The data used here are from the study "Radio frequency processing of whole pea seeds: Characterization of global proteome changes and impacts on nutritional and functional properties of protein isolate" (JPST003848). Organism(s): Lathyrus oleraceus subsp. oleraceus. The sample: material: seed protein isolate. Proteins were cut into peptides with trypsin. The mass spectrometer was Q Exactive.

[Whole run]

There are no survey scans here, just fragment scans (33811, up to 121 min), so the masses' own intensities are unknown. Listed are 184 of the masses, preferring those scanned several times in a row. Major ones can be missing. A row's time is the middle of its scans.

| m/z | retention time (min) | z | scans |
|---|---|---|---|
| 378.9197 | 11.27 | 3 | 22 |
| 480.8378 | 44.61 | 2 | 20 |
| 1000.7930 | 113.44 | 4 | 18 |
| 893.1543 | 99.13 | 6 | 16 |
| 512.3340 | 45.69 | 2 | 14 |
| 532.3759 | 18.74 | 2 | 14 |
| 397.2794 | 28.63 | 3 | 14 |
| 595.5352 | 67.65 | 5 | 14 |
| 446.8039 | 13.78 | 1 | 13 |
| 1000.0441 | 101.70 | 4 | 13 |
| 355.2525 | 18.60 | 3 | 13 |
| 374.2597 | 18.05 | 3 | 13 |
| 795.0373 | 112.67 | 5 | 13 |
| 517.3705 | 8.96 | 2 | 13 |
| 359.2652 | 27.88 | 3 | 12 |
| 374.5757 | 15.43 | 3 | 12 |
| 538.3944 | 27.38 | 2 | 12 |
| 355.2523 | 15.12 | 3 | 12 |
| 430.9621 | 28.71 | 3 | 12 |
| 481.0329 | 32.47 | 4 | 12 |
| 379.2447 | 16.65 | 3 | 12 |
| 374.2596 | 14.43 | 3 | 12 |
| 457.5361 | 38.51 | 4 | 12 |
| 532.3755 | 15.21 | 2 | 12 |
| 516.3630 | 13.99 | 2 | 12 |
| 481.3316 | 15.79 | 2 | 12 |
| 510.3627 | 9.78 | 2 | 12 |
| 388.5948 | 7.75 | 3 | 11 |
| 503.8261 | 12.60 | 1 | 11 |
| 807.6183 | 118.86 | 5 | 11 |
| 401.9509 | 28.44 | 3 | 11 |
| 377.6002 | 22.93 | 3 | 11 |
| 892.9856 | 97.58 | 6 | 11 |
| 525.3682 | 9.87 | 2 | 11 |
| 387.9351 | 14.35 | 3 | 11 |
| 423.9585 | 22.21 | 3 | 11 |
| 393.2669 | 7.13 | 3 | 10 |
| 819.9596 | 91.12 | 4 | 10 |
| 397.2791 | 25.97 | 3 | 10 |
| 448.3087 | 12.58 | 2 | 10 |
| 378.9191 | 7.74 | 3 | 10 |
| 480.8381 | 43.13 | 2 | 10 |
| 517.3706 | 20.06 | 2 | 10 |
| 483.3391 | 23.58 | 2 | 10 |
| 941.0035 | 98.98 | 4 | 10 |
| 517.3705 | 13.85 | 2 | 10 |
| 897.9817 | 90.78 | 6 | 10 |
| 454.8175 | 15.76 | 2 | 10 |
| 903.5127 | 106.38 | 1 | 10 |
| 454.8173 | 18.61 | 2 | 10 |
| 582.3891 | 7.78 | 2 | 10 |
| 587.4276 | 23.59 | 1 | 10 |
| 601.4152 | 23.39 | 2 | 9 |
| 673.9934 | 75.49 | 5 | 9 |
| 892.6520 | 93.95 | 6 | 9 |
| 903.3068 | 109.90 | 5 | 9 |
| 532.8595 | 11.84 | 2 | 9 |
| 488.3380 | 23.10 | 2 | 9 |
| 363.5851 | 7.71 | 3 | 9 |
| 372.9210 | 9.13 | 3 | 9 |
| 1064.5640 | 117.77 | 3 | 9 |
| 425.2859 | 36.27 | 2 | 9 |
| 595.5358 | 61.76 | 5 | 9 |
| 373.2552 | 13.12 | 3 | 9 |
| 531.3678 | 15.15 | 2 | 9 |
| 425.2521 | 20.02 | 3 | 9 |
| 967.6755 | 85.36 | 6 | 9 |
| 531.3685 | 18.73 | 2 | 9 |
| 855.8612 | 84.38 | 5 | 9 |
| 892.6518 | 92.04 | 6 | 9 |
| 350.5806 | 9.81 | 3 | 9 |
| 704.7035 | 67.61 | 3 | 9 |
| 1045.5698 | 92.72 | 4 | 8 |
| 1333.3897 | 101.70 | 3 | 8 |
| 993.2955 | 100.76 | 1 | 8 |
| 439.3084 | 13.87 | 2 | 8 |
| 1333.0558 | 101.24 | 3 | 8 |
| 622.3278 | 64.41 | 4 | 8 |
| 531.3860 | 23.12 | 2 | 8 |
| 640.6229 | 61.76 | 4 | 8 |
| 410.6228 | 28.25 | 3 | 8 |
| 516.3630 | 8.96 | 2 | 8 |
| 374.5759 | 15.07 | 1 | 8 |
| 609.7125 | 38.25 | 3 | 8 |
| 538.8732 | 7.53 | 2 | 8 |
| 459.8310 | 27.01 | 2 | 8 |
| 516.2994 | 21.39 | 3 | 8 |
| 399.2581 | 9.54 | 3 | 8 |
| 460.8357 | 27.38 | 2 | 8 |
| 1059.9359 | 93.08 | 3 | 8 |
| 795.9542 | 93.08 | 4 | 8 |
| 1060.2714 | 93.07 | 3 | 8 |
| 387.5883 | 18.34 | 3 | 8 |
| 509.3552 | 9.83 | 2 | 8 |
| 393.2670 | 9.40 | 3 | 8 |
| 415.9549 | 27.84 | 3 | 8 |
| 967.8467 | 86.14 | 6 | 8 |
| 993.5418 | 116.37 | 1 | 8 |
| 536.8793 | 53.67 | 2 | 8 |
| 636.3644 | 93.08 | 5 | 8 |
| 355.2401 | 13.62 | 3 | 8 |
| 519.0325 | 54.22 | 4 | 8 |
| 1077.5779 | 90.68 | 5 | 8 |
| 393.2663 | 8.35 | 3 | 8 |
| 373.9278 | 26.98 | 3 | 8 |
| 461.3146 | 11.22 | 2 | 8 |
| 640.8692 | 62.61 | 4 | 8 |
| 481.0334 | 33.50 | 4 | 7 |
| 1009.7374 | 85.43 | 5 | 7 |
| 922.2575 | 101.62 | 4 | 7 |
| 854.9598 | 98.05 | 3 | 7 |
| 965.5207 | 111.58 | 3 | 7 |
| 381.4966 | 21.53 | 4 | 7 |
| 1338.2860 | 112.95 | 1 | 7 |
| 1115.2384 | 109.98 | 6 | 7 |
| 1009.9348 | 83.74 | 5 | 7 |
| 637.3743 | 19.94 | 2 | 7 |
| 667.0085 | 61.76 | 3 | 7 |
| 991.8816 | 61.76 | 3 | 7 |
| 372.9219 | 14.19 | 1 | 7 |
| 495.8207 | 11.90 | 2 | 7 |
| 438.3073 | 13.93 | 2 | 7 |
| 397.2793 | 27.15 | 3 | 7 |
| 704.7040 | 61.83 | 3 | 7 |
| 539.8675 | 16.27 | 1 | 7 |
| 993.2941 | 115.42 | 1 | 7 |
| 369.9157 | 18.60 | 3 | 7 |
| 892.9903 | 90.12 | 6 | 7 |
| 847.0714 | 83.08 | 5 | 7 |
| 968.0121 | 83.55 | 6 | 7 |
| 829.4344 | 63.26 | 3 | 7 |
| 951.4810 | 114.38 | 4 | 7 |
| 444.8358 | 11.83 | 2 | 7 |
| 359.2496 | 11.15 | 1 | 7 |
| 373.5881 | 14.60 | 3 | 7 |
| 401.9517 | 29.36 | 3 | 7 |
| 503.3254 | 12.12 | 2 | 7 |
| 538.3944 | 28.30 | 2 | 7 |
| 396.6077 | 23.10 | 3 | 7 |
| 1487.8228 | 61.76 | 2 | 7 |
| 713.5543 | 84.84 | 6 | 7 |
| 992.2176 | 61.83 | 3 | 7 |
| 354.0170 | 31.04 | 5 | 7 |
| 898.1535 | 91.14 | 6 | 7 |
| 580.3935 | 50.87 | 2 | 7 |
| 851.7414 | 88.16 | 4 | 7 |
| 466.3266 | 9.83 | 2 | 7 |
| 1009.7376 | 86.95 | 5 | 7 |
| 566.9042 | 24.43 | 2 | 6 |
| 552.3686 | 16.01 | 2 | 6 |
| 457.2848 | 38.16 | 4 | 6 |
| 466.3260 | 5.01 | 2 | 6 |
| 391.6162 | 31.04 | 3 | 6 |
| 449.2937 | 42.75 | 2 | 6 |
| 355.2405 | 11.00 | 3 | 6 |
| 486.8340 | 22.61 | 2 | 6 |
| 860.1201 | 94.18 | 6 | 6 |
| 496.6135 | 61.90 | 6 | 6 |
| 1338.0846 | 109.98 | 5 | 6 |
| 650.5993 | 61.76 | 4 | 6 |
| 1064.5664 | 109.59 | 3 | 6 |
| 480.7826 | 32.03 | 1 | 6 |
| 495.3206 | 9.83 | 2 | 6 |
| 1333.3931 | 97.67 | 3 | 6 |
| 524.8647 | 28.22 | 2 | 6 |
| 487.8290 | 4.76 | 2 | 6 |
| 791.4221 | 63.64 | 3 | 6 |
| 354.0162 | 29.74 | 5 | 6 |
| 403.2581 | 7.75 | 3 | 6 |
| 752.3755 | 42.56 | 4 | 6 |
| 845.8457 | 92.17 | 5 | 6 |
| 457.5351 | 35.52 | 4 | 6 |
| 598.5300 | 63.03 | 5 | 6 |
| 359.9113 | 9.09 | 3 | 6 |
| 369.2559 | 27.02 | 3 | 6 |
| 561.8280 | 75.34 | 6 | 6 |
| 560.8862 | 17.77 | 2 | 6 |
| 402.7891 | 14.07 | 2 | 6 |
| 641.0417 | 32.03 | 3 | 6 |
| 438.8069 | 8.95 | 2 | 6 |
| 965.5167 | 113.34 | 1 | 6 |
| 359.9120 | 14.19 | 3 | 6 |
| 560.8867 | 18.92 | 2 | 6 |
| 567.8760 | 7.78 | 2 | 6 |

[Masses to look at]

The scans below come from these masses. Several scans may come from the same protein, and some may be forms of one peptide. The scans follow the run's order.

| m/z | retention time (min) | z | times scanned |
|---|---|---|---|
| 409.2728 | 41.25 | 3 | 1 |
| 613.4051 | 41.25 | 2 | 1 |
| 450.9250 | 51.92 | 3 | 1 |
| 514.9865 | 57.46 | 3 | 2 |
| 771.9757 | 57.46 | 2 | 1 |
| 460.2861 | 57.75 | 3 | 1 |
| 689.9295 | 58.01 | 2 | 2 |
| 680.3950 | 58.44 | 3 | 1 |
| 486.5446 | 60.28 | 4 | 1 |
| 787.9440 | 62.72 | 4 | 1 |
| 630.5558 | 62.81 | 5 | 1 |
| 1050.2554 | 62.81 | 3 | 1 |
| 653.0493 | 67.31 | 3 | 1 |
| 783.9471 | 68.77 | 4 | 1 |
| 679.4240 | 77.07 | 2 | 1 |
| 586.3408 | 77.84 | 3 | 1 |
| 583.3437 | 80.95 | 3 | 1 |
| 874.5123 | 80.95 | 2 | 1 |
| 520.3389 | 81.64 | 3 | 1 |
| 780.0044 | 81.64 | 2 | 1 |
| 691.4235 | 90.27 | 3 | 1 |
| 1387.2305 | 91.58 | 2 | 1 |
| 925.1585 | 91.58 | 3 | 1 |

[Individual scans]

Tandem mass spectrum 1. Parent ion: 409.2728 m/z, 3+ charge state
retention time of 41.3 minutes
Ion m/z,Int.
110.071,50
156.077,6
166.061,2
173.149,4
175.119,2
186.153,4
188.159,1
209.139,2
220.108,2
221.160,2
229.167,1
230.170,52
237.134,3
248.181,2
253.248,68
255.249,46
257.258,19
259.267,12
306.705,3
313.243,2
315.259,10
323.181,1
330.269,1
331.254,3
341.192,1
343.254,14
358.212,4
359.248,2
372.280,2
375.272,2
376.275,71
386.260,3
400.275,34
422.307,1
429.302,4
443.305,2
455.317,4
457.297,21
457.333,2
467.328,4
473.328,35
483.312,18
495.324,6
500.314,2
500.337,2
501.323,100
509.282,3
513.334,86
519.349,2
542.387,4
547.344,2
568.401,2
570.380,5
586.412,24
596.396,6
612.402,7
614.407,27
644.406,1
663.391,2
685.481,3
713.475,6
ID: (+229.16)-LGTIVHK(+229.16), probability 0.99
Protein: 60S ribosomal protein L7a (KIW84_035435, A0A9D4Y1A7)
Peak labels: Imm-H (110.071) | internal VH-CO (209.139) | tag ion (230.170) | internal VH (237.134) | y3++ (306.705) | a1 (315.259) | b1 (343.254) | y1-NH3 (359.248) | a2 (372.280) | y1 (376.275) | b2 (400.275) | a3 (473.328) | b3-H2O (483.312) | y2-H2O (495.324) | b3 (501.323) | y2 (513.334) | a4 (586.412) | b4-H2O (596.396) | y3 (612.402) | b4 (614.407) | a5 (685.481) | b5 (713.475)

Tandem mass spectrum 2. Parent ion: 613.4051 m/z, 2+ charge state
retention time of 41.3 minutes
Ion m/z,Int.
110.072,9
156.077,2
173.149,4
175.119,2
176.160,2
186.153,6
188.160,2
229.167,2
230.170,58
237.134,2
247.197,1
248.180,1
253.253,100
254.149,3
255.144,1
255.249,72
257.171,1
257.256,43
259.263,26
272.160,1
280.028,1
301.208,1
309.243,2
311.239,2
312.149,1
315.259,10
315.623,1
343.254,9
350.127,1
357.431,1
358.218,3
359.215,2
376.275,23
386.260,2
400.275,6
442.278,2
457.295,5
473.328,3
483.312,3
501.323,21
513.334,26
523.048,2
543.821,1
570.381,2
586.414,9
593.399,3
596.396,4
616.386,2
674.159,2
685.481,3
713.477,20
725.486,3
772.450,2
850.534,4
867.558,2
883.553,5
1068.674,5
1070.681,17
The same neutral mass as scan 1, in a different charge state and at about the same time. The peaks in common include scan 1's b1, b2, b3, b5, y1 and y2.
ID: (+229.16)-LGTIVHK(+229.16), probability 0.95
Protein: 60S ribosomal protein L7a (KIW84_035435, A0A9D4Y1A7)
Peak labels: Imm-H (110.072) | tag ion (230.170) | internal GTI-H2O (254.149) | internal GTI (272.160) | a1 (315.259) | b1 (343.254) | y1 (376.275) | b2 (400.275) | y6++ (442.278) | a3 (473.328) | b3-H2O (483.312) | b3 (501.323) | y2 (513.334) | b4-H2O (596.396) | a5 (685.481) | b5 (713.477) | y4 (725.486) | b6 (850.534) | y6 (883.553)

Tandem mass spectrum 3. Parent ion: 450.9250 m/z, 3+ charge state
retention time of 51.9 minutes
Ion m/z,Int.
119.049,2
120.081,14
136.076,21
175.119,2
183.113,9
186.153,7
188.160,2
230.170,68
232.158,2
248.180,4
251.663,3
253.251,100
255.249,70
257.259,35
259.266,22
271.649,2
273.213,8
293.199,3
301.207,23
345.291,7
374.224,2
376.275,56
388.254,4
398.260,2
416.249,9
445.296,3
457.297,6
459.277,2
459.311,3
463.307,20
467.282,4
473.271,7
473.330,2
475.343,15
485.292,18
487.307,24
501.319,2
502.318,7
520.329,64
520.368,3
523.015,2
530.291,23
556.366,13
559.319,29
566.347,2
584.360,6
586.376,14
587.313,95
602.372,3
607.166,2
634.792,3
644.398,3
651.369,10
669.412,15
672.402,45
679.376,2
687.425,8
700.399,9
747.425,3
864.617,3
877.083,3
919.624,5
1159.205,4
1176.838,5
ID: (+229.16)-WGGGIMGSK(+229.16), probability 0.99
Protein: 60S ribosomal protein L7a (KIW84_035435, A0A9D4Y1A7)
Peak labels: tag ion (230.170) | y2++ (232.158) | y3-H2O++ (251.663) | y1 (376.275) | a1 (388.254) | b1 (416.249) | y2-H2O (445.296) | y2 (463.307) | b2 (473.271) | y3-H2O (502.318) | y3 (520.329) | b3 (530.291) | a4 (559.319) | b4 (587.313) | y4 (651.369) | a5 (672.402) | b5 (700.399) | y5-NH3 (747.425)

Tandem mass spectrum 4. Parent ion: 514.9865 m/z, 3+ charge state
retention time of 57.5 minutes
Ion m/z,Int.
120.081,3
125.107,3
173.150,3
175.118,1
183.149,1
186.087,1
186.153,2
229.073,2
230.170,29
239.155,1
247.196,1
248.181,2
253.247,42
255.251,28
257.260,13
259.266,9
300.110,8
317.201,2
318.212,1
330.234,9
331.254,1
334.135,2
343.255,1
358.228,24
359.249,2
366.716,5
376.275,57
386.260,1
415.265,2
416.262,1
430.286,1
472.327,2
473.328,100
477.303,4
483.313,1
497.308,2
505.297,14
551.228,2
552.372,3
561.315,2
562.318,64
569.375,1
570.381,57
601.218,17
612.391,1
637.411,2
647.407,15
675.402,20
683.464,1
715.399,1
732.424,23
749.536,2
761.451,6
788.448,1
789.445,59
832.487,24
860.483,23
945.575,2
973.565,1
ID: (+229.16)-QFGIGGALPPK(+229.16), probability 0.99
Protein: 60S ribosomal protein L7a (KIW84_035435, A0A9D4Y1A7)
Peak labels: Imm-F (120.081) | internal GGA (186.087) | tag ion (230.170) | a1 (330.234) | b1 (358.228) | y1-NH3 (359.249) | y1 (376.275) | y2 (473.328) | a2 (477.303) | b2 (505.297) | y3-H2O (552.372) | b3 (562.318) | y3 (570.381) | a4 (647.407) | b4 (675.402) | y4 (683.464) | b5-NH3 (715.399) | b5 (732.424) | a6 (761.451) | b6 (789.445) | a7 (832.487) | b7 (860.483) | a8 (945.575) | b8 (973.565)

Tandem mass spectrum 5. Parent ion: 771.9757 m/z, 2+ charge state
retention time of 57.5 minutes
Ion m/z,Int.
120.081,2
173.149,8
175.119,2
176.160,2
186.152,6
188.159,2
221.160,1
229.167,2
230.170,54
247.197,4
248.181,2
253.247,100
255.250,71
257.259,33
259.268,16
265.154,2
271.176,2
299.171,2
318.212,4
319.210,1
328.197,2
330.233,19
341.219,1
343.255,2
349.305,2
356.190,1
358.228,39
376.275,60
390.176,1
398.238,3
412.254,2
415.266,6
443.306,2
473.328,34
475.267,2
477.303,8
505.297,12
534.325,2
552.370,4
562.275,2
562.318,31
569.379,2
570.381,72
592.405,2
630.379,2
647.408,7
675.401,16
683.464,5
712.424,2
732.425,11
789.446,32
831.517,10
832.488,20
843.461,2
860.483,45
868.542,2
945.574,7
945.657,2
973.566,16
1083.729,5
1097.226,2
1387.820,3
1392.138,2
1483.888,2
Same neutral mass as scan 4, in a different charge state and at about the same time. Shared peaks include scan 4's b5, b6, b7, b8, y1, y2, y3 and y4.
ID: (+229.16)-QFGIGGALPPK(+229.16), probability 0.99
Protein: 60S ribosomal protein L7a (KIW84_035435, A0A9D4Y1A7)
Peak labels: Imm-F (120.081) | tag ion (230.170) | internal IGGA (299.171) | a1 (330.233) | b1 (358.228) | y1 (376.275) | y2 (473.328) | a2 (477.303) | b2 (505.297) | a3 (534.325) | y3-H2O (552.370) | b3 (562.318) | y3 (570.381) | a4 (647.408) | b4 (675.401) | y4 (683.464) | b5 (732.425) | b6 (789.446) | a7 (832.488) | b7-NH3 (843.461) | b7 (860.483) | y7 (868.542) | a8 (945.574) | b8 (973.566)

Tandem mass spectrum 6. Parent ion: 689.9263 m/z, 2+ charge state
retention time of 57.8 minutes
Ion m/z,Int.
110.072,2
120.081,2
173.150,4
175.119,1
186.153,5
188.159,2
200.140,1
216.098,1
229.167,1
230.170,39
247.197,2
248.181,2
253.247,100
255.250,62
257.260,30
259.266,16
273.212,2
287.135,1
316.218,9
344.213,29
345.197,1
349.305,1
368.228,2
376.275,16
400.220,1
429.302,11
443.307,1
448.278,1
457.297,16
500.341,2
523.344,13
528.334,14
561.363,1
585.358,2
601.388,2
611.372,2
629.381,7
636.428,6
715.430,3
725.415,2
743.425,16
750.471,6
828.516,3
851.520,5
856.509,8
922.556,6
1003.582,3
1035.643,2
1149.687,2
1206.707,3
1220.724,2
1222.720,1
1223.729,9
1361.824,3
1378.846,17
ID: (+229.16)-NLATNLFK(+229.16), probability 0.99
Protein: 60S ribosomal protein L7a (KIW84_035435, A0A9D4Y1A7)
Peak labels: Imm-F (120.081) | tag ion (230.170) | internal ATN (287.135) | a1 (316.218) | b1 (344.213) | y1 (376.275) | internal LATN (400.220) | a2 (429.302) | b2 (457.297) | a3 (500.341) | y2 (523.344) | b3 (528.334) | a4 (601.388) | b4-H2O (611.372) | b4 (629.381) | y3 (636.428) | a5 (715.430) | b5-H2O (725.415) | b5 (743.425) | y4 (750.471) | a6 (828.516) | y5 (851.520) | b6 (856.509) | y6 (922.556) | b7 (1003.582) | y7 (1035.643) | prec (1378.846)

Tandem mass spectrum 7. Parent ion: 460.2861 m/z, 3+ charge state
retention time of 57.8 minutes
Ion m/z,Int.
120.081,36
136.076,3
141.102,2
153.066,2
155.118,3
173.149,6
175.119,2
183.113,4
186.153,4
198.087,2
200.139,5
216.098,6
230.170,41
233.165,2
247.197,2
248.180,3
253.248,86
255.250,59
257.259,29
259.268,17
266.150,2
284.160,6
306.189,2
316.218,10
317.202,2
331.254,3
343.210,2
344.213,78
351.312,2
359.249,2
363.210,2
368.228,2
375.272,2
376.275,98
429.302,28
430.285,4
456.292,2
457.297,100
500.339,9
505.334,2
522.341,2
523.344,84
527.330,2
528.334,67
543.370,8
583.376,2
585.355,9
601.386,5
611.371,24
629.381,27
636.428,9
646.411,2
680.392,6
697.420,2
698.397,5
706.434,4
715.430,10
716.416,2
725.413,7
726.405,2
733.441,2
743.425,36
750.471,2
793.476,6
Same neutral mass as scan 6, at another charge and at about the same time. Recurring here: that scan's b2, b3, b4, b5, y1, y2, y3 and y4.
ID: (+229.16)-NLATNLFK(+229.16), probability 0.99
Protein: 60S ribosomal protein L7a (KIW84_035435, A0A9D4Y1A7)
Peak labels: Imm-F (120.081) | internal TN-H2O (198.087) | internal TN (216.098) | tag ion (230.170) | a1 (316.218) | b1 (344.213) | y1-NH3 (359.249) | y1 (376.275) | a2 (429.302) | b2 (457.297) | a3 (500.339) | y2-H2O (505.334) | y2 (523.344) | b3 (528.334) | a4 (601.386) | b4-H2O (611.371) | b4 (629.381) | y3 (636.428) | a5 (715.430) | b5-H2O (725.413) | b5-NH3 (726.405) | y4-NH3 (733.441) | b5 (743.425) | y4 (750.471)

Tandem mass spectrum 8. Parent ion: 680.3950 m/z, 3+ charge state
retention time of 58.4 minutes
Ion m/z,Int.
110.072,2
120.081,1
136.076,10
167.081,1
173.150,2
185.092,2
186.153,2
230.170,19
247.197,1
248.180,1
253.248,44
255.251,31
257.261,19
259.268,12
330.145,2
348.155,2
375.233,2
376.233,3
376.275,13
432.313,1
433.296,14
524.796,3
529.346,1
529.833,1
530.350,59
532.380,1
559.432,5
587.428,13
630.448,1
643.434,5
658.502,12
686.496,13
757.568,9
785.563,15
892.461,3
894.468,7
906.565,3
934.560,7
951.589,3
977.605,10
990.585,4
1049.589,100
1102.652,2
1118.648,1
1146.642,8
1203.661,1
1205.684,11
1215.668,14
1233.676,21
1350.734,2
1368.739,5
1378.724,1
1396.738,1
ID: [+229.1629]-K[+229.1629]VVC[+45.9877]DPSYLPGK[+229.1629], probability 0.90
Protein: Guanosine nucleotide diphosphate dissociation inhibitor (KIW84_071644, A0A9D4VKR1)
Peak labels: Imm-Y (136.076) | internal PS-H2O (167.081) | internal PS (185.092) | tag ion (230.170) | internal PSY-H2O (330.145) | internal PSY (348.155) | y1 (376.275) | y2 (433.296) | y3 (530.350) | a1 (559.432) | b1 (587.428) | y4 (643.434) | a2 (658.502) | b2 (686.496) | a3 (757.568) | b3 (785.563) | a4 (906.565) | b4 (934.560) | y7 (990.585) | b5 (1049.589) | a6 (1118.648) | b6 (1146.642) | a7 (1205.684) | b7-H2O (1215.668) | b7 (1233.676) | a8 (1368.739) | b8-H2O (1378.724) | b8 (1396.738)

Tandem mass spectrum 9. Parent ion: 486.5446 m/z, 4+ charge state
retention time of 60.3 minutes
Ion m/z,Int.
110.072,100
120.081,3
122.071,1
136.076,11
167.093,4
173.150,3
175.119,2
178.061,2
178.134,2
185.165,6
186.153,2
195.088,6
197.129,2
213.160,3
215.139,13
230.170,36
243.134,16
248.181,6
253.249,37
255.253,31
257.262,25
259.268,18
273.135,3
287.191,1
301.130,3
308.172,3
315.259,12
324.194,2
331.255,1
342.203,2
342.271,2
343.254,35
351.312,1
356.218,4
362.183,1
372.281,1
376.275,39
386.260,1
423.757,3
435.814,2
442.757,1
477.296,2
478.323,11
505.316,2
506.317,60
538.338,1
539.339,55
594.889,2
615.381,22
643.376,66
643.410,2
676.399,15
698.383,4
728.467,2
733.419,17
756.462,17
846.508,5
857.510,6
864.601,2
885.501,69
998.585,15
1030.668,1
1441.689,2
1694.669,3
ID: (+229.16)-LYHLEIVLGHYK(+229.16), probability 0.99
Protein: Glutathione S-transferase dhar3 (KIW84_053562, A0A9D4WTA4)
Peak labels: Imm-H (110.072) | Imm-Y (136.076) | internal GH-CO (167.093) | internal IV-CO (185.165) | internal GH (195.088) | internal IV (213.160) | internal LE-CO (215.139) | tag ion (230.170) | internal LE (243.134) | internal YH-CO (273.135) | internal YH (301.130) | internal LGH (308.172) | a1 (315.259) | internal EIV-H2O (324.194) | internal EIV (342.203) | b1 (343.254) | internal LEI (356.218) | y1 (376.275) | y5++ (423.757) | a2 (478.323) | b2 (506.317) | y2 (539.339) | a3 (615.381) | b3 (643.376) | y3 (676.399) | a4 (728.467) | y4 (733.419) | b4 (756.462) | y5 (846.508) | a5 (857.510) | b5 (885.501) | b6 (998.585)

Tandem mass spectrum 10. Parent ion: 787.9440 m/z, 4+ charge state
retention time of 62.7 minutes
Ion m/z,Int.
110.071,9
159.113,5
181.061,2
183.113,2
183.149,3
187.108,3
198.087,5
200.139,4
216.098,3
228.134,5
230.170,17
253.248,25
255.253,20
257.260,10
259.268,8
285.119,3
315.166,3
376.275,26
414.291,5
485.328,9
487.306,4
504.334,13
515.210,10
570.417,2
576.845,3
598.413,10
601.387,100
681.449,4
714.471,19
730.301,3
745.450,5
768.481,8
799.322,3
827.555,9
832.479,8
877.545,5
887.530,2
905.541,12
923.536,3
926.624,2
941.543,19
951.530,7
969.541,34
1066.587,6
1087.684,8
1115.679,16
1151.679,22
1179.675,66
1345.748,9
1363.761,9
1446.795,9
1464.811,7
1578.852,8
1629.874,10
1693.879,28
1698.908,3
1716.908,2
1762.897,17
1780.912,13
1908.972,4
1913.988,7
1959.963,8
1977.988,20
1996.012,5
ID: (+229.16)-AIAIM(+15.99)SHPIPSTNDSQSVQVILPQK(+229.16), probability 0.99
Protein: Guanosine nucleotide diphosphate dissociation inhibitor (KIW84_071644, A0A9D4VKR1)
Peak labels: Imm-H (110.071) | internal SV-CO (159.113) | internal SV (187.108) | internal TN-H2O (198.087) | internal VQ-CO (200.139) | internal TN (216.098) | internal VQ (228.134) | tag ion (230.170) | internal QSV (315.166) | y1 (376.275) | b2 (414.291) | b3 (485.328) | y2-NH3 (487.306) | y2 (504.334) | internal PSTND (515.210) | a4 (570.417) | b4 (598.413) | y3 (601.387) | b5-CH4SO (681.449) | y4 (714.471) | b5 (745.450) | b6-CH4SO (768.481) | y5 (827.555) | b6 (832.479) | b7-CH4SO (905.541) | y6 (926.624) | a7 (941.543) | b7-H2O (951.530) | b7 (969.541) | b8 (1066.587) | b9-CH4SO (1115.679) | a9 (1151.679) | b9 (1179.675) | b11-H2O (1345.748) | b11 (1363.761) | b12-H2O (1446.795) | b12 (1464.811) | b13 (1578.852) | b14-CH4SO (1629.874) | b14 (1693.879) | b15-CH4SO (1716.908) | b15-H2O (1762.897) | b15 (1780.912) | b16 (1908.972) | b17-H2O (1977.988) | b17 (1996.012)

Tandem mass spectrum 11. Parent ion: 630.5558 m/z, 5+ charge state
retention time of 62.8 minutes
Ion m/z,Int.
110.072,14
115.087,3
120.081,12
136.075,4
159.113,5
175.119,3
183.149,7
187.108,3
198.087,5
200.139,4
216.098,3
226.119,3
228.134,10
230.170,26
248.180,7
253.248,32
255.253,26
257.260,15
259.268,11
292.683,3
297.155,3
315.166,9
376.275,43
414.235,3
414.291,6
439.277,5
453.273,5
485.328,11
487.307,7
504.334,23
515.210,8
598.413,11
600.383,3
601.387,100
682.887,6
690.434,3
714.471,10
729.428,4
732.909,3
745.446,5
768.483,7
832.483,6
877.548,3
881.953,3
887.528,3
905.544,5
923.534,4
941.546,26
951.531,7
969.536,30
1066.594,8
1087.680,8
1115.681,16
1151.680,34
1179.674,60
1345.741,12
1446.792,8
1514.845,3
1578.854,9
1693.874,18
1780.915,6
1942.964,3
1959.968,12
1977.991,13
The same neutral mass as scan 10, at another charge and at about the same time. The peaks in common include scan 10's b9, b13, b14, b15, y1, y2, y3 and y4.
ID: (+229.16)-AIAIM(+15.99)SHPIPSTNDSQSVQVILPQK(+229.16), probability 0.99
Protein: Guanosine nucleotide diphosphate dissociation inhibitor (KIW84_071644, A0A9D4VKR1)
Peak labels: Imm-H (110.072) | internal SV-CO (159.113) | internal SV (187.108) | internal TN-H2O (198.087) | internal VQ-CO (200.139) | internal TN (216.098) | internal PQ (226.119) | internal VQ (228.134) | tag ion (230.170) | y3-NH3++ (292.683) | internal QSV-H2O (297.155) | internal QSV (315.166) | y1 (376.275) | internal SVQV (414.235) | b2 (414.291) | b3 (485.328) | y2-NH3 (487.307) | y2 (504.334) | internal PSTND (515.210) | b4 (598.413) | y3 (601.387) | y4 (714.471) | b12++ (732.909) | b5 (745.446) | b6-CH4SO (768.483) | b6 (832.483) | b15-H2O++ (881.953) | b7-CH4SO (905.544) | a7 (941.546) | b7-H2O (951.531) | b7 (969.536) | b8 (1066.594) | b9-CH4SO (1115.681) | a9 (1151.680) | b9 (1179.674) | b11-H2O (1345.741) | b12-H2O (1446.792) | b13-CH4SO (1514.845) | b13 (1578.854) | b14 (1693.874) | b15 (1780.915) | b17-H2O (1977.991)

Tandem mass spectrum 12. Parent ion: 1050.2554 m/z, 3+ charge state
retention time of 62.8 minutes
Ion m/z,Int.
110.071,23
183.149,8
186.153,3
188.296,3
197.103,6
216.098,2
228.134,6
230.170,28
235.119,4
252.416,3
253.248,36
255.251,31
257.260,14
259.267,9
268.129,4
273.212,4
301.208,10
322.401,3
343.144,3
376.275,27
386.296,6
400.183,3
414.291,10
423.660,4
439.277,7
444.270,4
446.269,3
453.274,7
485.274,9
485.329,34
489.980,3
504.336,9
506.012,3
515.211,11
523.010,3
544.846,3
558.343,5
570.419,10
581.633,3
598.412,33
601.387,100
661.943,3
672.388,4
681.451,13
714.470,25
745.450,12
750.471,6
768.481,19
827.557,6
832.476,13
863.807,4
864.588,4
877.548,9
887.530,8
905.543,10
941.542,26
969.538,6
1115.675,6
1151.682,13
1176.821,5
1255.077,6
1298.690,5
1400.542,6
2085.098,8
The same neutral mass as scan 11, at another charge and at about the same time. Shared peaks include that scan's b4, b5, b6, b7, y1, y2, y3 and y4.
ID: (+229.16)-AIAIM(+15.99)SHPIPSTNDSQSVQVILPQK(+229.16), probability 0.99
Protein: Guanosine nucleotide diphosphate dissociation inhibitor (KIW84_071644, A0A9D4VKR1)
Peak labels: Imm-H (110.071) | internal TN (216.098) | internal VQ (228.134) | tag ion (230.170) | internal HP (235.119) | a1 (273.212) | b1 (301.208) | y1 (376.275) | a2 (386.296) | internal PSTN (400.183) | b2 (414.291) | b7++ (485.274) | b3 (485.329) | y2 (504.336) | internal PSTND (515.211) | a4 (570.419) | b4 (598.412) | y3 (601.387) | b5-CH4SO (681.451) | y4 (714.470) | b5 (745.450) | b6-CH4SO (768.481) | y5 (827.557) | b6 (832.476) | b7-CH4SO (905.543) | a7 (941.542) | b7 (969.538) | b9-CH4SO (1115.675)

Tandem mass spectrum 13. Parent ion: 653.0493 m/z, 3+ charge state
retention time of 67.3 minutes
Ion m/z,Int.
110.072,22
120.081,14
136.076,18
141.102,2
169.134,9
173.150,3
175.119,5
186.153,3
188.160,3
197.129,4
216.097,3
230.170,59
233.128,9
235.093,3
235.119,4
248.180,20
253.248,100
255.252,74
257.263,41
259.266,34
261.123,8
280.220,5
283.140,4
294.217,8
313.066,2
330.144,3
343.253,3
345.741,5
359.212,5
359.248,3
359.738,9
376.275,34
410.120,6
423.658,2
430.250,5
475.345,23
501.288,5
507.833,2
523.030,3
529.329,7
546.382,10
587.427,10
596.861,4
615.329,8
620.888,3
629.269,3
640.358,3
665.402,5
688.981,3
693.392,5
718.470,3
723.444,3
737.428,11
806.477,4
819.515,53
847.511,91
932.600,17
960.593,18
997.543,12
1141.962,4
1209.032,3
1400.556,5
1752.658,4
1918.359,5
ID: [+229.1629]-K[+229.1629]MEIPYC[+45.9877]IVK[+229.1629], probability 0.90
Protein: 60S ribosomal protein L7a (KIW84_035435, A0A9D4Y1A7)
Peak labels: Imm-Y (136.076) | tag ion (230.170) | b1++ (294.217) | y1-NH3 (359.248) | b2++ (359.738) | y1 (376.275) | internal PYC[+45.9877] (410.120) | y2 (475.345) | b5++ (529.329) | b1 (587.427) | b2 (718.470) | y4 (737.428) | a3 (819.515) | b3 (847.511) | a4 (932.600) | b4 (960.593) | y6 (997.543)

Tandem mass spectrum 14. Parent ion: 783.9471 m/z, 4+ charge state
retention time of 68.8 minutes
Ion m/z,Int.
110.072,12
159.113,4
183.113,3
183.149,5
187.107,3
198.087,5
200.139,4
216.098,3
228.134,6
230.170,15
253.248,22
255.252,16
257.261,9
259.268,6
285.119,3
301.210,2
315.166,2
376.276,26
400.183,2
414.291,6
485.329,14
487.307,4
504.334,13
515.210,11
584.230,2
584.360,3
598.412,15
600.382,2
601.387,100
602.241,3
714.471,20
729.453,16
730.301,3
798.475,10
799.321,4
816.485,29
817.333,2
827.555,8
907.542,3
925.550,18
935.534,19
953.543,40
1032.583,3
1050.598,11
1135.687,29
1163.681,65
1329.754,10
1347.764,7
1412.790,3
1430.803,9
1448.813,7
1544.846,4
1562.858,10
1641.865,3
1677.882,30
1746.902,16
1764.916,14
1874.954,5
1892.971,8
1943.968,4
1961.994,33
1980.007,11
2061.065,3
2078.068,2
Relative to scan 11, this peptide measures about 15.98 Da lighter. The peaks in common include scan 11's b2, b3, b4, y1, y2, y3 and y4. Moved by the same mass: scan 11's b5 to 729.453, b6 to 816.485, b7 to 953.543, b8 to 1050.598, b9 to 1163.681.
ID: (+229.16)-AIAIMSHPIPSTNDSQSVQVILPQK(+229.16), probability 0.99
Protein: Guanosine nucleotide diphosphate dissociation inhibitor (KIW84_071644, A0A9D4VKR1)
Peak labels: Imm-H (110.072) | internal SV-CO (159.113) | internal SV (187.107) | internal TN-H2O (198.087) | internal VQ-CO (200.139) | internal TN (216.098) | internal VQ (228.134) | tag ion (230.170) | b1 (301.210) | internal QSV (315.166) | y1 (376.276) | internal PSTN (400.183) | b2 (414.291) | b3 (485.329) | y2-NH3 (487.307) | y2 (504.334) | internal PSTND (515.210) | y3-NH3 (584.360) | b4 (598.412) | y3 (601.387) | internal PSTNDS (602.241) | y4 (714.471) | b5 (729.453) | b6-H2O (798.475) | b6 (816.485) | y5 (827.555) | a7 (925.550) | b7-H2O (935.534) | b7 (953.543) | b8-H2O (1032.583) | b8 (1050.598) | a9 (1135.687) | b9 (1163.681) | b11-H2O (1329.754) | b11 (1347.764) | b12-H2O (1430.803) | b12 (1448.813) | b13-H2O (1544.846) | b13 (1562.858) | b14 (1677.882) | b15-H2O (1746.902) | b15 (1764.916) | b16-H2O (1874.954) | b16 (1892.971) | b17-H2O (1961.994) | b17 (1980.007) | b18-H2O (2061.065)

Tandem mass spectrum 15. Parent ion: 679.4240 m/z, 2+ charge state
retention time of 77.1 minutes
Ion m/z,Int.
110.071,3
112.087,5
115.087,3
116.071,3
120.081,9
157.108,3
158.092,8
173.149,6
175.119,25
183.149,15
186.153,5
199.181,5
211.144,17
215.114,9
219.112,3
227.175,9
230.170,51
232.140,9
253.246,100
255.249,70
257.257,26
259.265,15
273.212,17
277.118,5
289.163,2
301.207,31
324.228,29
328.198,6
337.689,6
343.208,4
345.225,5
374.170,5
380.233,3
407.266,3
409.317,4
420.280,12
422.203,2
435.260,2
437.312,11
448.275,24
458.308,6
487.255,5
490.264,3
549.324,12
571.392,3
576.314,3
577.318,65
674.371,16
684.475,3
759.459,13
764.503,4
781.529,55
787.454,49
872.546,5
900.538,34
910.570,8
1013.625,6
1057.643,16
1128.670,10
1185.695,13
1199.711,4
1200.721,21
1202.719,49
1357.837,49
ID: (+229.16)-AFEPILLLGR, probability 0.99
Protein: a variant or close relative of 40S ribosomal protein S16 (KIW84_010238, A0A9D4YMT2)
Peak labels: Imm-R-NH3 (112.087) | Imm-F (120.081) | y1-H2O (157.108) | y1-NH3 (158.092) | y1 (175.119) | internal PI-CO (183.149) | internal IL-CO (199.181) | internal PI (211.144) | y2-NH3 (215.114) | internal IL (227.175) | tag ion (230.170) | y2 (232.140) | a1 (273.212) | internal FE (277.118) | b1 (301.207) | internal PIL (324.228) | y3-NH3 (328.198) | y3 (345.225) | internal FEP (374.170) | a2 (420.280) | internal PILL (437.312) | b2 (448.275) | y4 (458.308) | internal FEPI (487.255) | a3 (549.324) | y5 (571.392) | b3 (577.318) | b4 (674.371) | y6 (684.475) | a5 (759.459) | y7-NH3 (764.503) | y7 (781.529) | b5 (787.454) | a6 (872.546) | b6 (900.538) | y8 (910.570) | b7 (1013.625) | y9 (1057.643) | prec (1357.837)

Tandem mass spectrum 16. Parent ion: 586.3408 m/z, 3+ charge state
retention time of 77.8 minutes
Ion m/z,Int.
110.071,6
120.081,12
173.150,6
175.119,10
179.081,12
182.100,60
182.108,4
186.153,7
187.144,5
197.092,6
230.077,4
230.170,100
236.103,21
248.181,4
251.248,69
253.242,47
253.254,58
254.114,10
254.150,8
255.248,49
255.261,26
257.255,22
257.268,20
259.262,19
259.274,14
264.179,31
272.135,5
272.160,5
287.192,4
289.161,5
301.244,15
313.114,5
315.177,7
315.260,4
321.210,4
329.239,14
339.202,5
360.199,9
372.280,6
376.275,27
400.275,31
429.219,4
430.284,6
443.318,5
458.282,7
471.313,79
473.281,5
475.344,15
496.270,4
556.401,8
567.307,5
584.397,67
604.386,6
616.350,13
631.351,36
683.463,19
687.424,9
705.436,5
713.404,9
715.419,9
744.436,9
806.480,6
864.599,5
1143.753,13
ID: (+229.16)-VAALVNDTIGTLAGGR, probability 0.99
Protein: Phosphotransferase (KIW84_070475, A0A9D4VGX1)
Peak labels: y1 (175.119) | tag ion (230.170) | internal TIG-H2O (254.150) | y3-NH3 (272.135) | internal TIG (272.160) | y3 (289.161) | a1 (301.244) | b1 (329.239) | y4 (360.199) | a2 (372.280) | b2 (400.275) | a3 (443.318) | b3 (471.313) | y5 (473.281) | a4 (556.401) | b4 (584.397) | y7 (631.351) | b5 (683.463) | y8 (744.436)

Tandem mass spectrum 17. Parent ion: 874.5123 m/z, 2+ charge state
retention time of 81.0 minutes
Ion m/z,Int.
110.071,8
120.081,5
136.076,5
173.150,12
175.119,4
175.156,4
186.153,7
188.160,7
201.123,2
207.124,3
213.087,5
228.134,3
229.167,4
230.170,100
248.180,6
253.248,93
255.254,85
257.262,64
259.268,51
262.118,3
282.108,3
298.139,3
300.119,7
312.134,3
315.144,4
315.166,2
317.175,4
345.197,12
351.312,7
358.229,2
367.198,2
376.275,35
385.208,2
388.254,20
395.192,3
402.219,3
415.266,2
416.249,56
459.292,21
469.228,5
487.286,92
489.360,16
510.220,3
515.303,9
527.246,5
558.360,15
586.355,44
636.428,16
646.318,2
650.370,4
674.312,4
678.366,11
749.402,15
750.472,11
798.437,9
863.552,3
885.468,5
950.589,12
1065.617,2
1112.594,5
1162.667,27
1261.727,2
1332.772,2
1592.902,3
ID: (+229.16)-WAVPDSLNFLK(+229.16), probability 0.99
Protein: Glutathione S-transferase dhar3 (KIW84_053562, A0A9D4WTA4)
Peak labels: Imm-F (120.081) | internal SL (201.123) | internal PD (213.087) | internal LN (228.134) | tag ion (230.170) | internal NF (262.118) | internal PDS-H2O (282.108) | internal PDS (300.119) | internal SLN (315.166) | y1 (376.275) | a1 (388.254) | b1 (416.249) | a2 (459.292) | b2 (487.286) | y2 (489.360) | internal PDSLN (527.246) | a3 (558.360) | b3 (586.355) | y3 (636.428) | internal PDSLNF (674.312) | y4 (750.472) | b5 (798.437) | y5 (863.552) | b6 (885.468) | y6 (950.589) | y7 (1065.617) | b8 (1112.594) | y8 (1162.667) | y9 (1261.727) | y10 (1332.772)

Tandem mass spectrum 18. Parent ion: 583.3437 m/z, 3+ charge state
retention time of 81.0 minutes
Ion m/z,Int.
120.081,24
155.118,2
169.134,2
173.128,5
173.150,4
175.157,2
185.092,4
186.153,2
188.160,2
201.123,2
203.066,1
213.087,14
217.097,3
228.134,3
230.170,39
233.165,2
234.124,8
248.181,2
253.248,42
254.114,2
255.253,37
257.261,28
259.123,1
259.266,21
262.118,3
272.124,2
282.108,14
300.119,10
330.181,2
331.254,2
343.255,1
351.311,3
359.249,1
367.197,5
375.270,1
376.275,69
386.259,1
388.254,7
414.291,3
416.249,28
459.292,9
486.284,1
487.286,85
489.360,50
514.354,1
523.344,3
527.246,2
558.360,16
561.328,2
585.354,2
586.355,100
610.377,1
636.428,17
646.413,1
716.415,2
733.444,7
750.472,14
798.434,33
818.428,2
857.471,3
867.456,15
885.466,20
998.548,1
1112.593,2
Same neutral mass as scan 17, at another charge and at about the same time. Shared peaks include that scan's b3, b5, b6, b8, y1, y2, y3 and y4.
ID: (+229.16)-WAVPDSLNFLK(+229.16), probability 0.99
Protein: Glutathione S-transferase dhar3 (KIW84_053562, A0A9D4WTA4)
Peak labels: Imm-F (120.081) | internal SL-CO (173.128) | internal PD-CO (185.092) | internal SL (201.123) | internal DS (203.066) | internal PD (213.087) | internal LN (228.134) | tag ion (230.170) | internal NF-CO (234.124) | internal NF (262.118) | internal PDS-H2O (282.108) | internal PDS (300.119) | y1-NH3 (359.249) | y1 (376.275) | a1 (388.254) | b1 (416.249) | a2 (459.292) | b2 (487.286) | y2 (489.360) | internal PDSLN (527.246) | a3 (558.360) | b3 (586.355) | y3 (636.428) | y4-NH3 (733.444) | y4 (750.472) | b5 (798.434) | a6 (857.471) | b6-H2O (867.456) | b6 (885.466) | b7 (998.548) | b8 (1112.593)

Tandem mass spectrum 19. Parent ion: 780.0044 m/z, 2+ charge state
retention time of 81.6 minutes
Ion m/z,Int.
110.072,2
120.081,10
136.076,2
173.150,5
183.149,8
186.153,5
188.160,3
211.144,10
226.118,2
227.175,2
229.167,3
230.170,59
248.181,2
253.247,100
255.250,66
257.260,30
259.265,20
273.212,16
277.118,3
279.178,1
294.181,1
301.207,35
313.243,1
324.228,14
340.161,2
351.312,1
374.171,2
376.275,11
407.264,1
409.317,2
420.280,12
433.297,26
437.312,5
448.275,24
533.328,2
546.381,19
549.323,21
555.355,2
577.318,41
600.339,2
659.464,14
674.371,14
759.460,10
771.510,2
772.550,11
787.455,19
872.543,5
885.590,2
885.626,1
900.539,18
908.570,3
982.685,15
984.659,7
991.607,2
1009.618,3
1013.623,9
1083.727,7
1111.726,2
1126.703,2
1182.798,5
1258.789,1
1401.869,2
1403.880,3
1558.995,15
ID: (+229.16)-AFEPILLLGK(+229.16), probability 0.99
Protein: 40S ribosomal protein S16 (KIW84_010238, A0A9D4YMT2)
Peak labels: Imm-F (120.081) | internal PI-CO (183.149) | internal PI (211.144) | internal IL (227.175) | tag ion (230.170) | a1 (273.212) | internal FE (277.118) | b1 (301.207) | internal PIL (324.228) | internal FEP (374.171) | y1 (376.275) | a2 (420.280) | y2 (433.297) | internal PILL (437.312) | b2 (448.275) | y3 (546.381) | a3 (549.323) | b3 (577.318) | y4 (659.464) | b4 (674.371) | a5 (759.460) | y5 (772.550) | b5 (787.455) | a6 (872.543) | y6 (885.626) | b6 (900.539) | y7 (982.685) | b7 (1013.623) | y8 (1111.726) | b8 (1126.703) | y9 (1258.789) | prec (1558.995)

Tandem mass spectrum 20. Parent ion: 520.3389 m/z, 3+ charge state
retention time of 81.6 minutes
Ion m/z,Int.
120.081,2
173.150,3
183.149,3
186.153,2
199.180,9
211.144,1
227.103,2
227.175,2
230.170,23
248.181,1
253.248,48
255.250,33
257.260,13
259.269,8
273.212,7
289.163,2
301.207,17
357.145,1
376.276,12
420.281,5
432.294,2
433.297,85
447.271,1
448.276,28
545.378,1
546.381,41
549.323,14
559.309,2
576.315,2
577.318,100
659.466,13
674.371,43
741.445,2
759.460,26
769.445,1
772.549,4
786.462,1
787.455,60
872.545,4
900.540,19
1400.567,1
The same neutral mass as scan 19, at another charge and at about the same time. Shared peaks include that scan's b4, b5, b6, y1, y2, y3, y4 and y5.
ID: (+229.16)-AFEPILLLGK(+229.16), probability 0.99
Protein: 40S ribosomal protein S16 (KIW84_010238, A0A9D4YMT2)
Peak labels: Imm-F (120.081) | internal PI-CO (183.149) | internal IL-CO (199.180) | internal PI (211.144) | internal EP (227.103) | internal IL (227.175) | tag ion (230.170) | a1 (273.212) | b1 (301.207) | y1 (376.276) | a2 (420.281) | y2 (433.297) | b2 (448.276) | y3 (546.381) | a3 (549.323) | b3-H2O (559.309) | b3 (577.318) | y4 (659.466) | b4 (674.371) | a5 (759.460) | b5-H2O (769.445) | y5 (772.549) | b5 (787.455) | a6 (872.545) | b6 (900.540)

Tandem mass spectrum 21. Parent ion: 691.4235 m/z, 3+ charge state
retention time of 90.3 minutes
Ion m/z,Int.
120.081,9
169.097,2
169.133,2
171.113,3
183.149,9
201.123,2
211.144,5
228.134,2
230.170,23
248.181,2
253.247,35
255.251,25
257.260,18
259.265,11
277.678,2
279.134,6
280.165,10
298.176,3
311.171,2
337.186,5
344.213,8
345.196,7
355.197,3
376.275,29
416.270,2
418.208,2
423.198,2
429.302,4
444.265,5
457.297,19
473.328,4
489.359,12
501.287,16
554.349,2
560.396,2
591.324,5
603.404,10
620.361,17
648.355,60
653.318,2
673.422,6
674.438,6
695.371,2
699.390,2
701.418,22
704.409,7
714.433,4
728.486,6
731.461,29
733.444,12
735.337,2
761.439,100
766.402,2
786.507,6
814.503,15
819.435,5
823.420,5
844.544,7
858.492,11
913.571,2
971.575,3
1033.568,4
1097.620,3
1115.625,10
ID: (+229.16)-DVGFLPISGLIGANLK(+229.16), probability 0.99
Protein: a variant or close relative of Tr-type G domain-containing protein (KIW84_070137, A0A9D4ZTZ6)
Peak labels: Imm-F (120.081) | internal GL (171.113) | internal LP-CO (183.149) | internal IS (201.123) | internal LP (211.144) | internal NL (228.134) | tag ion (230.170) | internal PIS-H2O (280.165) | internal PIS (298.176) | b1 (345.196) | internal PISG (355.197) | y1 (376.275) | a2 (416.270) | b2 (444.265) | y2 (489.359) | b3 (501.287) | y3 (603.404) | a4 (620.361) | b4 (648.355) | y4 (674.438) | y5-NH3 (714.433) | y5 (731.461) | a5 (733.444) | b5 (761.439) | y6 (844.544) | b6 (858.492) | b7 (971.575) | b9-H2O (1097.620) | b9 (1115.625)

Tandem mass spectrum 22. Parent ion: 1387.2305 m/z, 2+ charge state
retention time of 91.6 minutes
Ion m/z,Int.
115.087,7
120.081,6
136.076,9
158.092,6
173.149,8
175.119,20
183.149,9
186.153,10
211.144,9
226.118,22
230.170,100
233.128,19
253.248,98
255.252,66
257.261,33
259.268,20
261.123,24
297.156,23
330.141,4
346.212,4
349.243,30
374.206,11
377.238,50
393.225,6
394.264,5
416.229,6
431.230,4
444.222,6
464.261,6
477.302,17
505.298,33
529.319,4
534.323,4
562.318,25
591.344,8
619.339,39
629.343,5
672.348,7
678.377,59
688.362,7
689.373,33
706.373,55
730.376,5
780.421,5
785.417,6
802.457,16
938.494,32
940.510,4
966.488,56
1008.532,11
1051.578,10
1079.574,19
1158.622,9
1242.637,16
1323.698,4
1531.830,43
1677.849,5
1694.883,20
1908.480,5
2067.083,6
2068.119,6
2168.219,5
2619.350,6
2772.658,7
ID: (+229.16)-FQGGSPYIYPLYGLGELPQAFAR, probability 0.99
Protein: Guanosine nucleotide diphosphate dissociation inhibitor (KIW84_071644, A0A9D4VKR1)
Peak labels: Imm-F (120.081) | Imm-Y (136.076) | y1-NH3 (158.092) | y1 (175.119) | internal PL-CO (183.149) | internal PL (211.144) | internal PQ (226.118) | tag ion (230.170) | internal PY-CO (233.128) | internal PY (261.123) | internal PQA (297.156) | internal QGGS (330.141) | a1 (349.243) | internal PYI (374.206) | b1 (377.238) | y3 (393.225) | internal PLYG (431.230) | internal PQAF (444.222) | y4 (464.261) | a2 (477.302) | b2 (505.298) | a3 (534.323) | b3 (562.318) | a4 (591.344) | b4 (619.339) | y6-NH3 (672.348) | a5 (678.377) | b5-H2O (688.362) | y6 (689.373) | b5 (706.373) | b6-H2O (785.417) | y7 (802.457) | a7 (938.494) | b7 (966.488) | a8 (1051.578) | b8 (1079.574) | y11 (1158.622) | b9 (1242.637) | y14 (1531.830) | y15-NH3 (1677.849) | y15 (1694.883) | b17-H2O (2067.083)

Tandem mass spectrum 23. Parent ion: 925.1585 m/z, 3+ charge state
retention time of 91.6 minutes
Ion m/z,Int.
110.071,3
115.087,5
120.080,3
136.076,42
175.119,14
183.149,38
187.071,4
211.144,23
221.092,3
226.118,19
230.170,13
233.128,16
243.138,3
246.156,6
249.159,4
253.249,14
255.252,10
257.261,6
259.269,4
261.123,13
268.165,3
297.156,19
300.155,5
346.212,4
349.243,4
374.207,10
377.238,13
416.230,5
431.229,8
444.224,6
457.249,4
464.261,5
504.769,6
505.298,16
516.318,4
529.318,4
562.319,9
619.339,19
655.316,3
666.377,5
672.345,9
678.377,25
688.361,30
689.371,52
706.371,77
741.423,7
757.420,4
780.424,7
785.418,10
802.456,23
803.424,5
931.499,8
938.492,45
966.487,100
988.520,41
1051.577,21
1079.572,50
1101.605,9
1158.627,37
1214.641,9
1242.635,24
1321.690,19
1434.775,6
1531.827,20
The same neutral mass as scan 22, in a different charge state and at about the same time. Shared peaks include scan 22's b8, b9, y1, y4, y6, y7, y11 and y14.
ID: (+229.16)-FQGGSPYIYPLYGLGELPQAFAR, probability 0.99
Protein: Guanosine nucleotide diphosphate dissociation inhibitor (KIW84_071644, A0A9D4VKR1)
Peak labels: Imm-F (120.080) | Imm-Y (136.076) | y1 (175.119) | internal PL-CO (183.149) | internal GE (187.071) | internal PL (211.144) | internal YG (221.092) | internal PQ (226.118) | tag ion (230.170) | internal PY-CO (233.128) | y2 (246.156) | internal PY (261.123) | internal PQA (297.156) | internal LGE (300.155) | a1 (349.243) | internal PYI (374.207) | b1 (377.238) | internal PLYG (431.229) | internal PQAF (444.224) | y8-H2O++ (457.249) | y4 (464.261) | b2 (505.298) | b3 (562.319) | b4 (619.339) | y6-NH3 (672.345) | a5 (678.377) | b5-H2O (688.361) | y6 (689.371) | b5 (706.371) | b6-H2O (785.418) | y7 (802.456) | b6 (803.424) | y8 (931.499) | a7 (938.492) | b7 (966.487) | y9 (988.520) | a8 (1051.577) | b8 (1079.572) | y10 (1101.605) | y11 (1158.627) | a9 (1214.641) | b9 (1242.635) | y12 (1321.690) | y13 (1434.775) | y14 (1531.827)

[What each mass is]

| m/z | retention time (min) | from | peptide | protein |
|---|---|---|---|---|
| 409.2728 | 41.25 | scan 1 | (+229.16)-LGTIVHK(+229.16) | 60S ribosomal protein L7a (A0A9D4Y1A7) |
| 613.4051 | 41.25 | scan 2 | (+229.16)-LGTIVHK(+229.16) | 60S ribosomal protein L7a (A0A9D4Y1A7) |
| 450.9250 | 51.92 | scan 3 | (+229.16)-WGGGIMGSK(+229.16) | 60S ribosomal protein L7a (A0A9D4Y1A7) |
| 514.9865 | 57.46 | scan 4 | (+229.16)-QFGIGGALPPK(+229.16) | 60S ribosomal protein L7a (A0A9D4Y1A7) |
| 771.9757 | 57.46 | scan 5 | (+229.16)-QFGIGGALPPK(+229.16) | 60S ribosomal protein L7a (A0A9D4Y1A7) |
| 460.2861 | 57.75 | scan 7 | (+229.16)-NLATNLFK(+229.16) | 60S ribosomal protein L7a (A0A9D4Y1A7) |
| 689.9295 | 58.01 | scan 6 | (+229.16)-NLATNLFK(+229.16) | 60S ribosomal protein L7a (A0A9D4Y1A7) |
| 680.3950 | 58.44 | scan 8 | [+229.1629]-K[+229.1629]VVC[+45.9877]DPSYLPGK[+229.1629] | Guanosine nucleotide diphosphate dissociation inhibitor (A0A9D4VKR1) |
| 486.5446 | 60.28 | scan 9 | (+229.16)-LYHLEIVLGHYK(+229.16) | Glutathione S-transferase dhar3 (A0A9D4WTA4) |
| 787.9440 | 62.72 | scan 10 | (+229.16)-AIAIM(+15.99)SHPIPSTNDSQSVQVILPQK(+229.16) | Guanosine nucleotide diphosphate dissociation inhibitor (A0A9D4VKR1) |
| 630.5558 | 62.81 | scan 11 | (+229.16)-AIAIM(+15.99)SHPIPSTNDSQSVQVILPQK(+229.16) | Guanosine nucleotide diphosphate dissociation inhibitor (A0A9D4VKR1) |
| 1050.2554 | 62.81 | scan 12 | (+229.16)-AIAIM(+15.99)SHPIPSTNDSQSVQVILPQK(+229.16) | Guanosine nucleotide diphosphate dissociation inhibitor (A0A9D4VKR1) |
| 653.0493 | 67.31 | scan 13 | [+229.1629]-K[+229.1629]MEIPYC[+45.9877]IVK[+229.1629] | 60S ribosomal protein L7a (A0A9D4Y1A7) |
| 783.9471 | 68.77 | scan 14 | (+229.16)-AIAIMSHPIPSTNDSQSVQVILPQK(+229.16) | Guanosine nucleotide diphosphate dissociation inhibitor (A0A9D4VKR1) |
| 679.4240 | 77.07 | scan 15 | (+229.16)-AFEPILLLGR | a variant or close relative of 40S ribosomal protein S16 (A0A9D4YMT2) |
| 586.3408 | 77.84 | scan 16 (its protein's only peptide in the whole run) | (+229.16)-VAALVNDTIGTLAGGR | Phosphotransferase (A0A9D4VGX1) (rests on one peptide) |
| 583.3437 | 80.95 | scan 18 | (+229.16)-WAVPDSLNFLK(+229.16) | Glutathione S-transferase dhar3 (A0A9D4WTA4) |
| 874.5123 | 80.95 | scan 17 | (+229.16)-WAVPDSLNFLK(+229.16) | Glutathione S-transferase dhar3 (A0A9D4WTA4) |
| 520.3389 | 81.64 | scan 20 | (+229.16)-AFEPILLLGK(+229.16) | 40S ribosomal protein S16 (A0A9D4YMT2) |
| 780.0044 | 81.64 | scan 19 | (+229.16)-AFEPILLLGK(+229.16) | 40S ribosomal protein S16 (A0A9D4YMT2) |
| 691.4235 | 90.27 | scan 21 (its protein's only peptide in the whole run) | (+229.16)-DVGFLPISGLIGANLK(+229.16) | a variant or close relative of Tr-type G domain-containing protein (A0A9D4ZTZ6) (rests on one peptide) |
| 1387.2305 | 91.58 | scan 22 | (+229.16)-FQGGSPYIYPLYGLGELPQAFAR | Guanosine nucleotide diphosphate dissociation inhibitor (A0A9D4VKR1) |
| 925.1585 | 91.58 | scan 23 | (+229.16)-FQGGSPYIYPLYGLGELPQAFAR | Guanosine nucleotide diphosphate dissociation inhibitor (A0A9D4VKR1) |

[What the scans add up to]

- Scans 1, 2, 3, 4, 5, 6, 7 and 13: 5 peptides of 60S ribosomal protein L7a (KIW84_035435, A0A9D4Y1A7). These scans cover residues 33-43, 85-92, 170-179, 184-190 and 231-239 of its 260 residues.
- Scans 8, 10, 11, 12, 14, 22 and 23: 3 peptides of Guanosine nucleotide diphosphate dissociation inhibitor (KIW84_071644, A0A9D4VKR1). These scans cover residues 218-240, 280-291 and 301-325 of its 444 residues.
- Scans 9, 17 and 18: 2 peptides of Glutathione S-transferase dhar3 (KIW84_053562, A0A9D4WTA4). These scans cover residues 209-220 and 222-232 of its 264 residues.
- Scans 15, 19 and 20: 2 peptides of 40S ribosomal protein S16 (KIW84_010238, A0A9D4YMT2) or of its close relatives.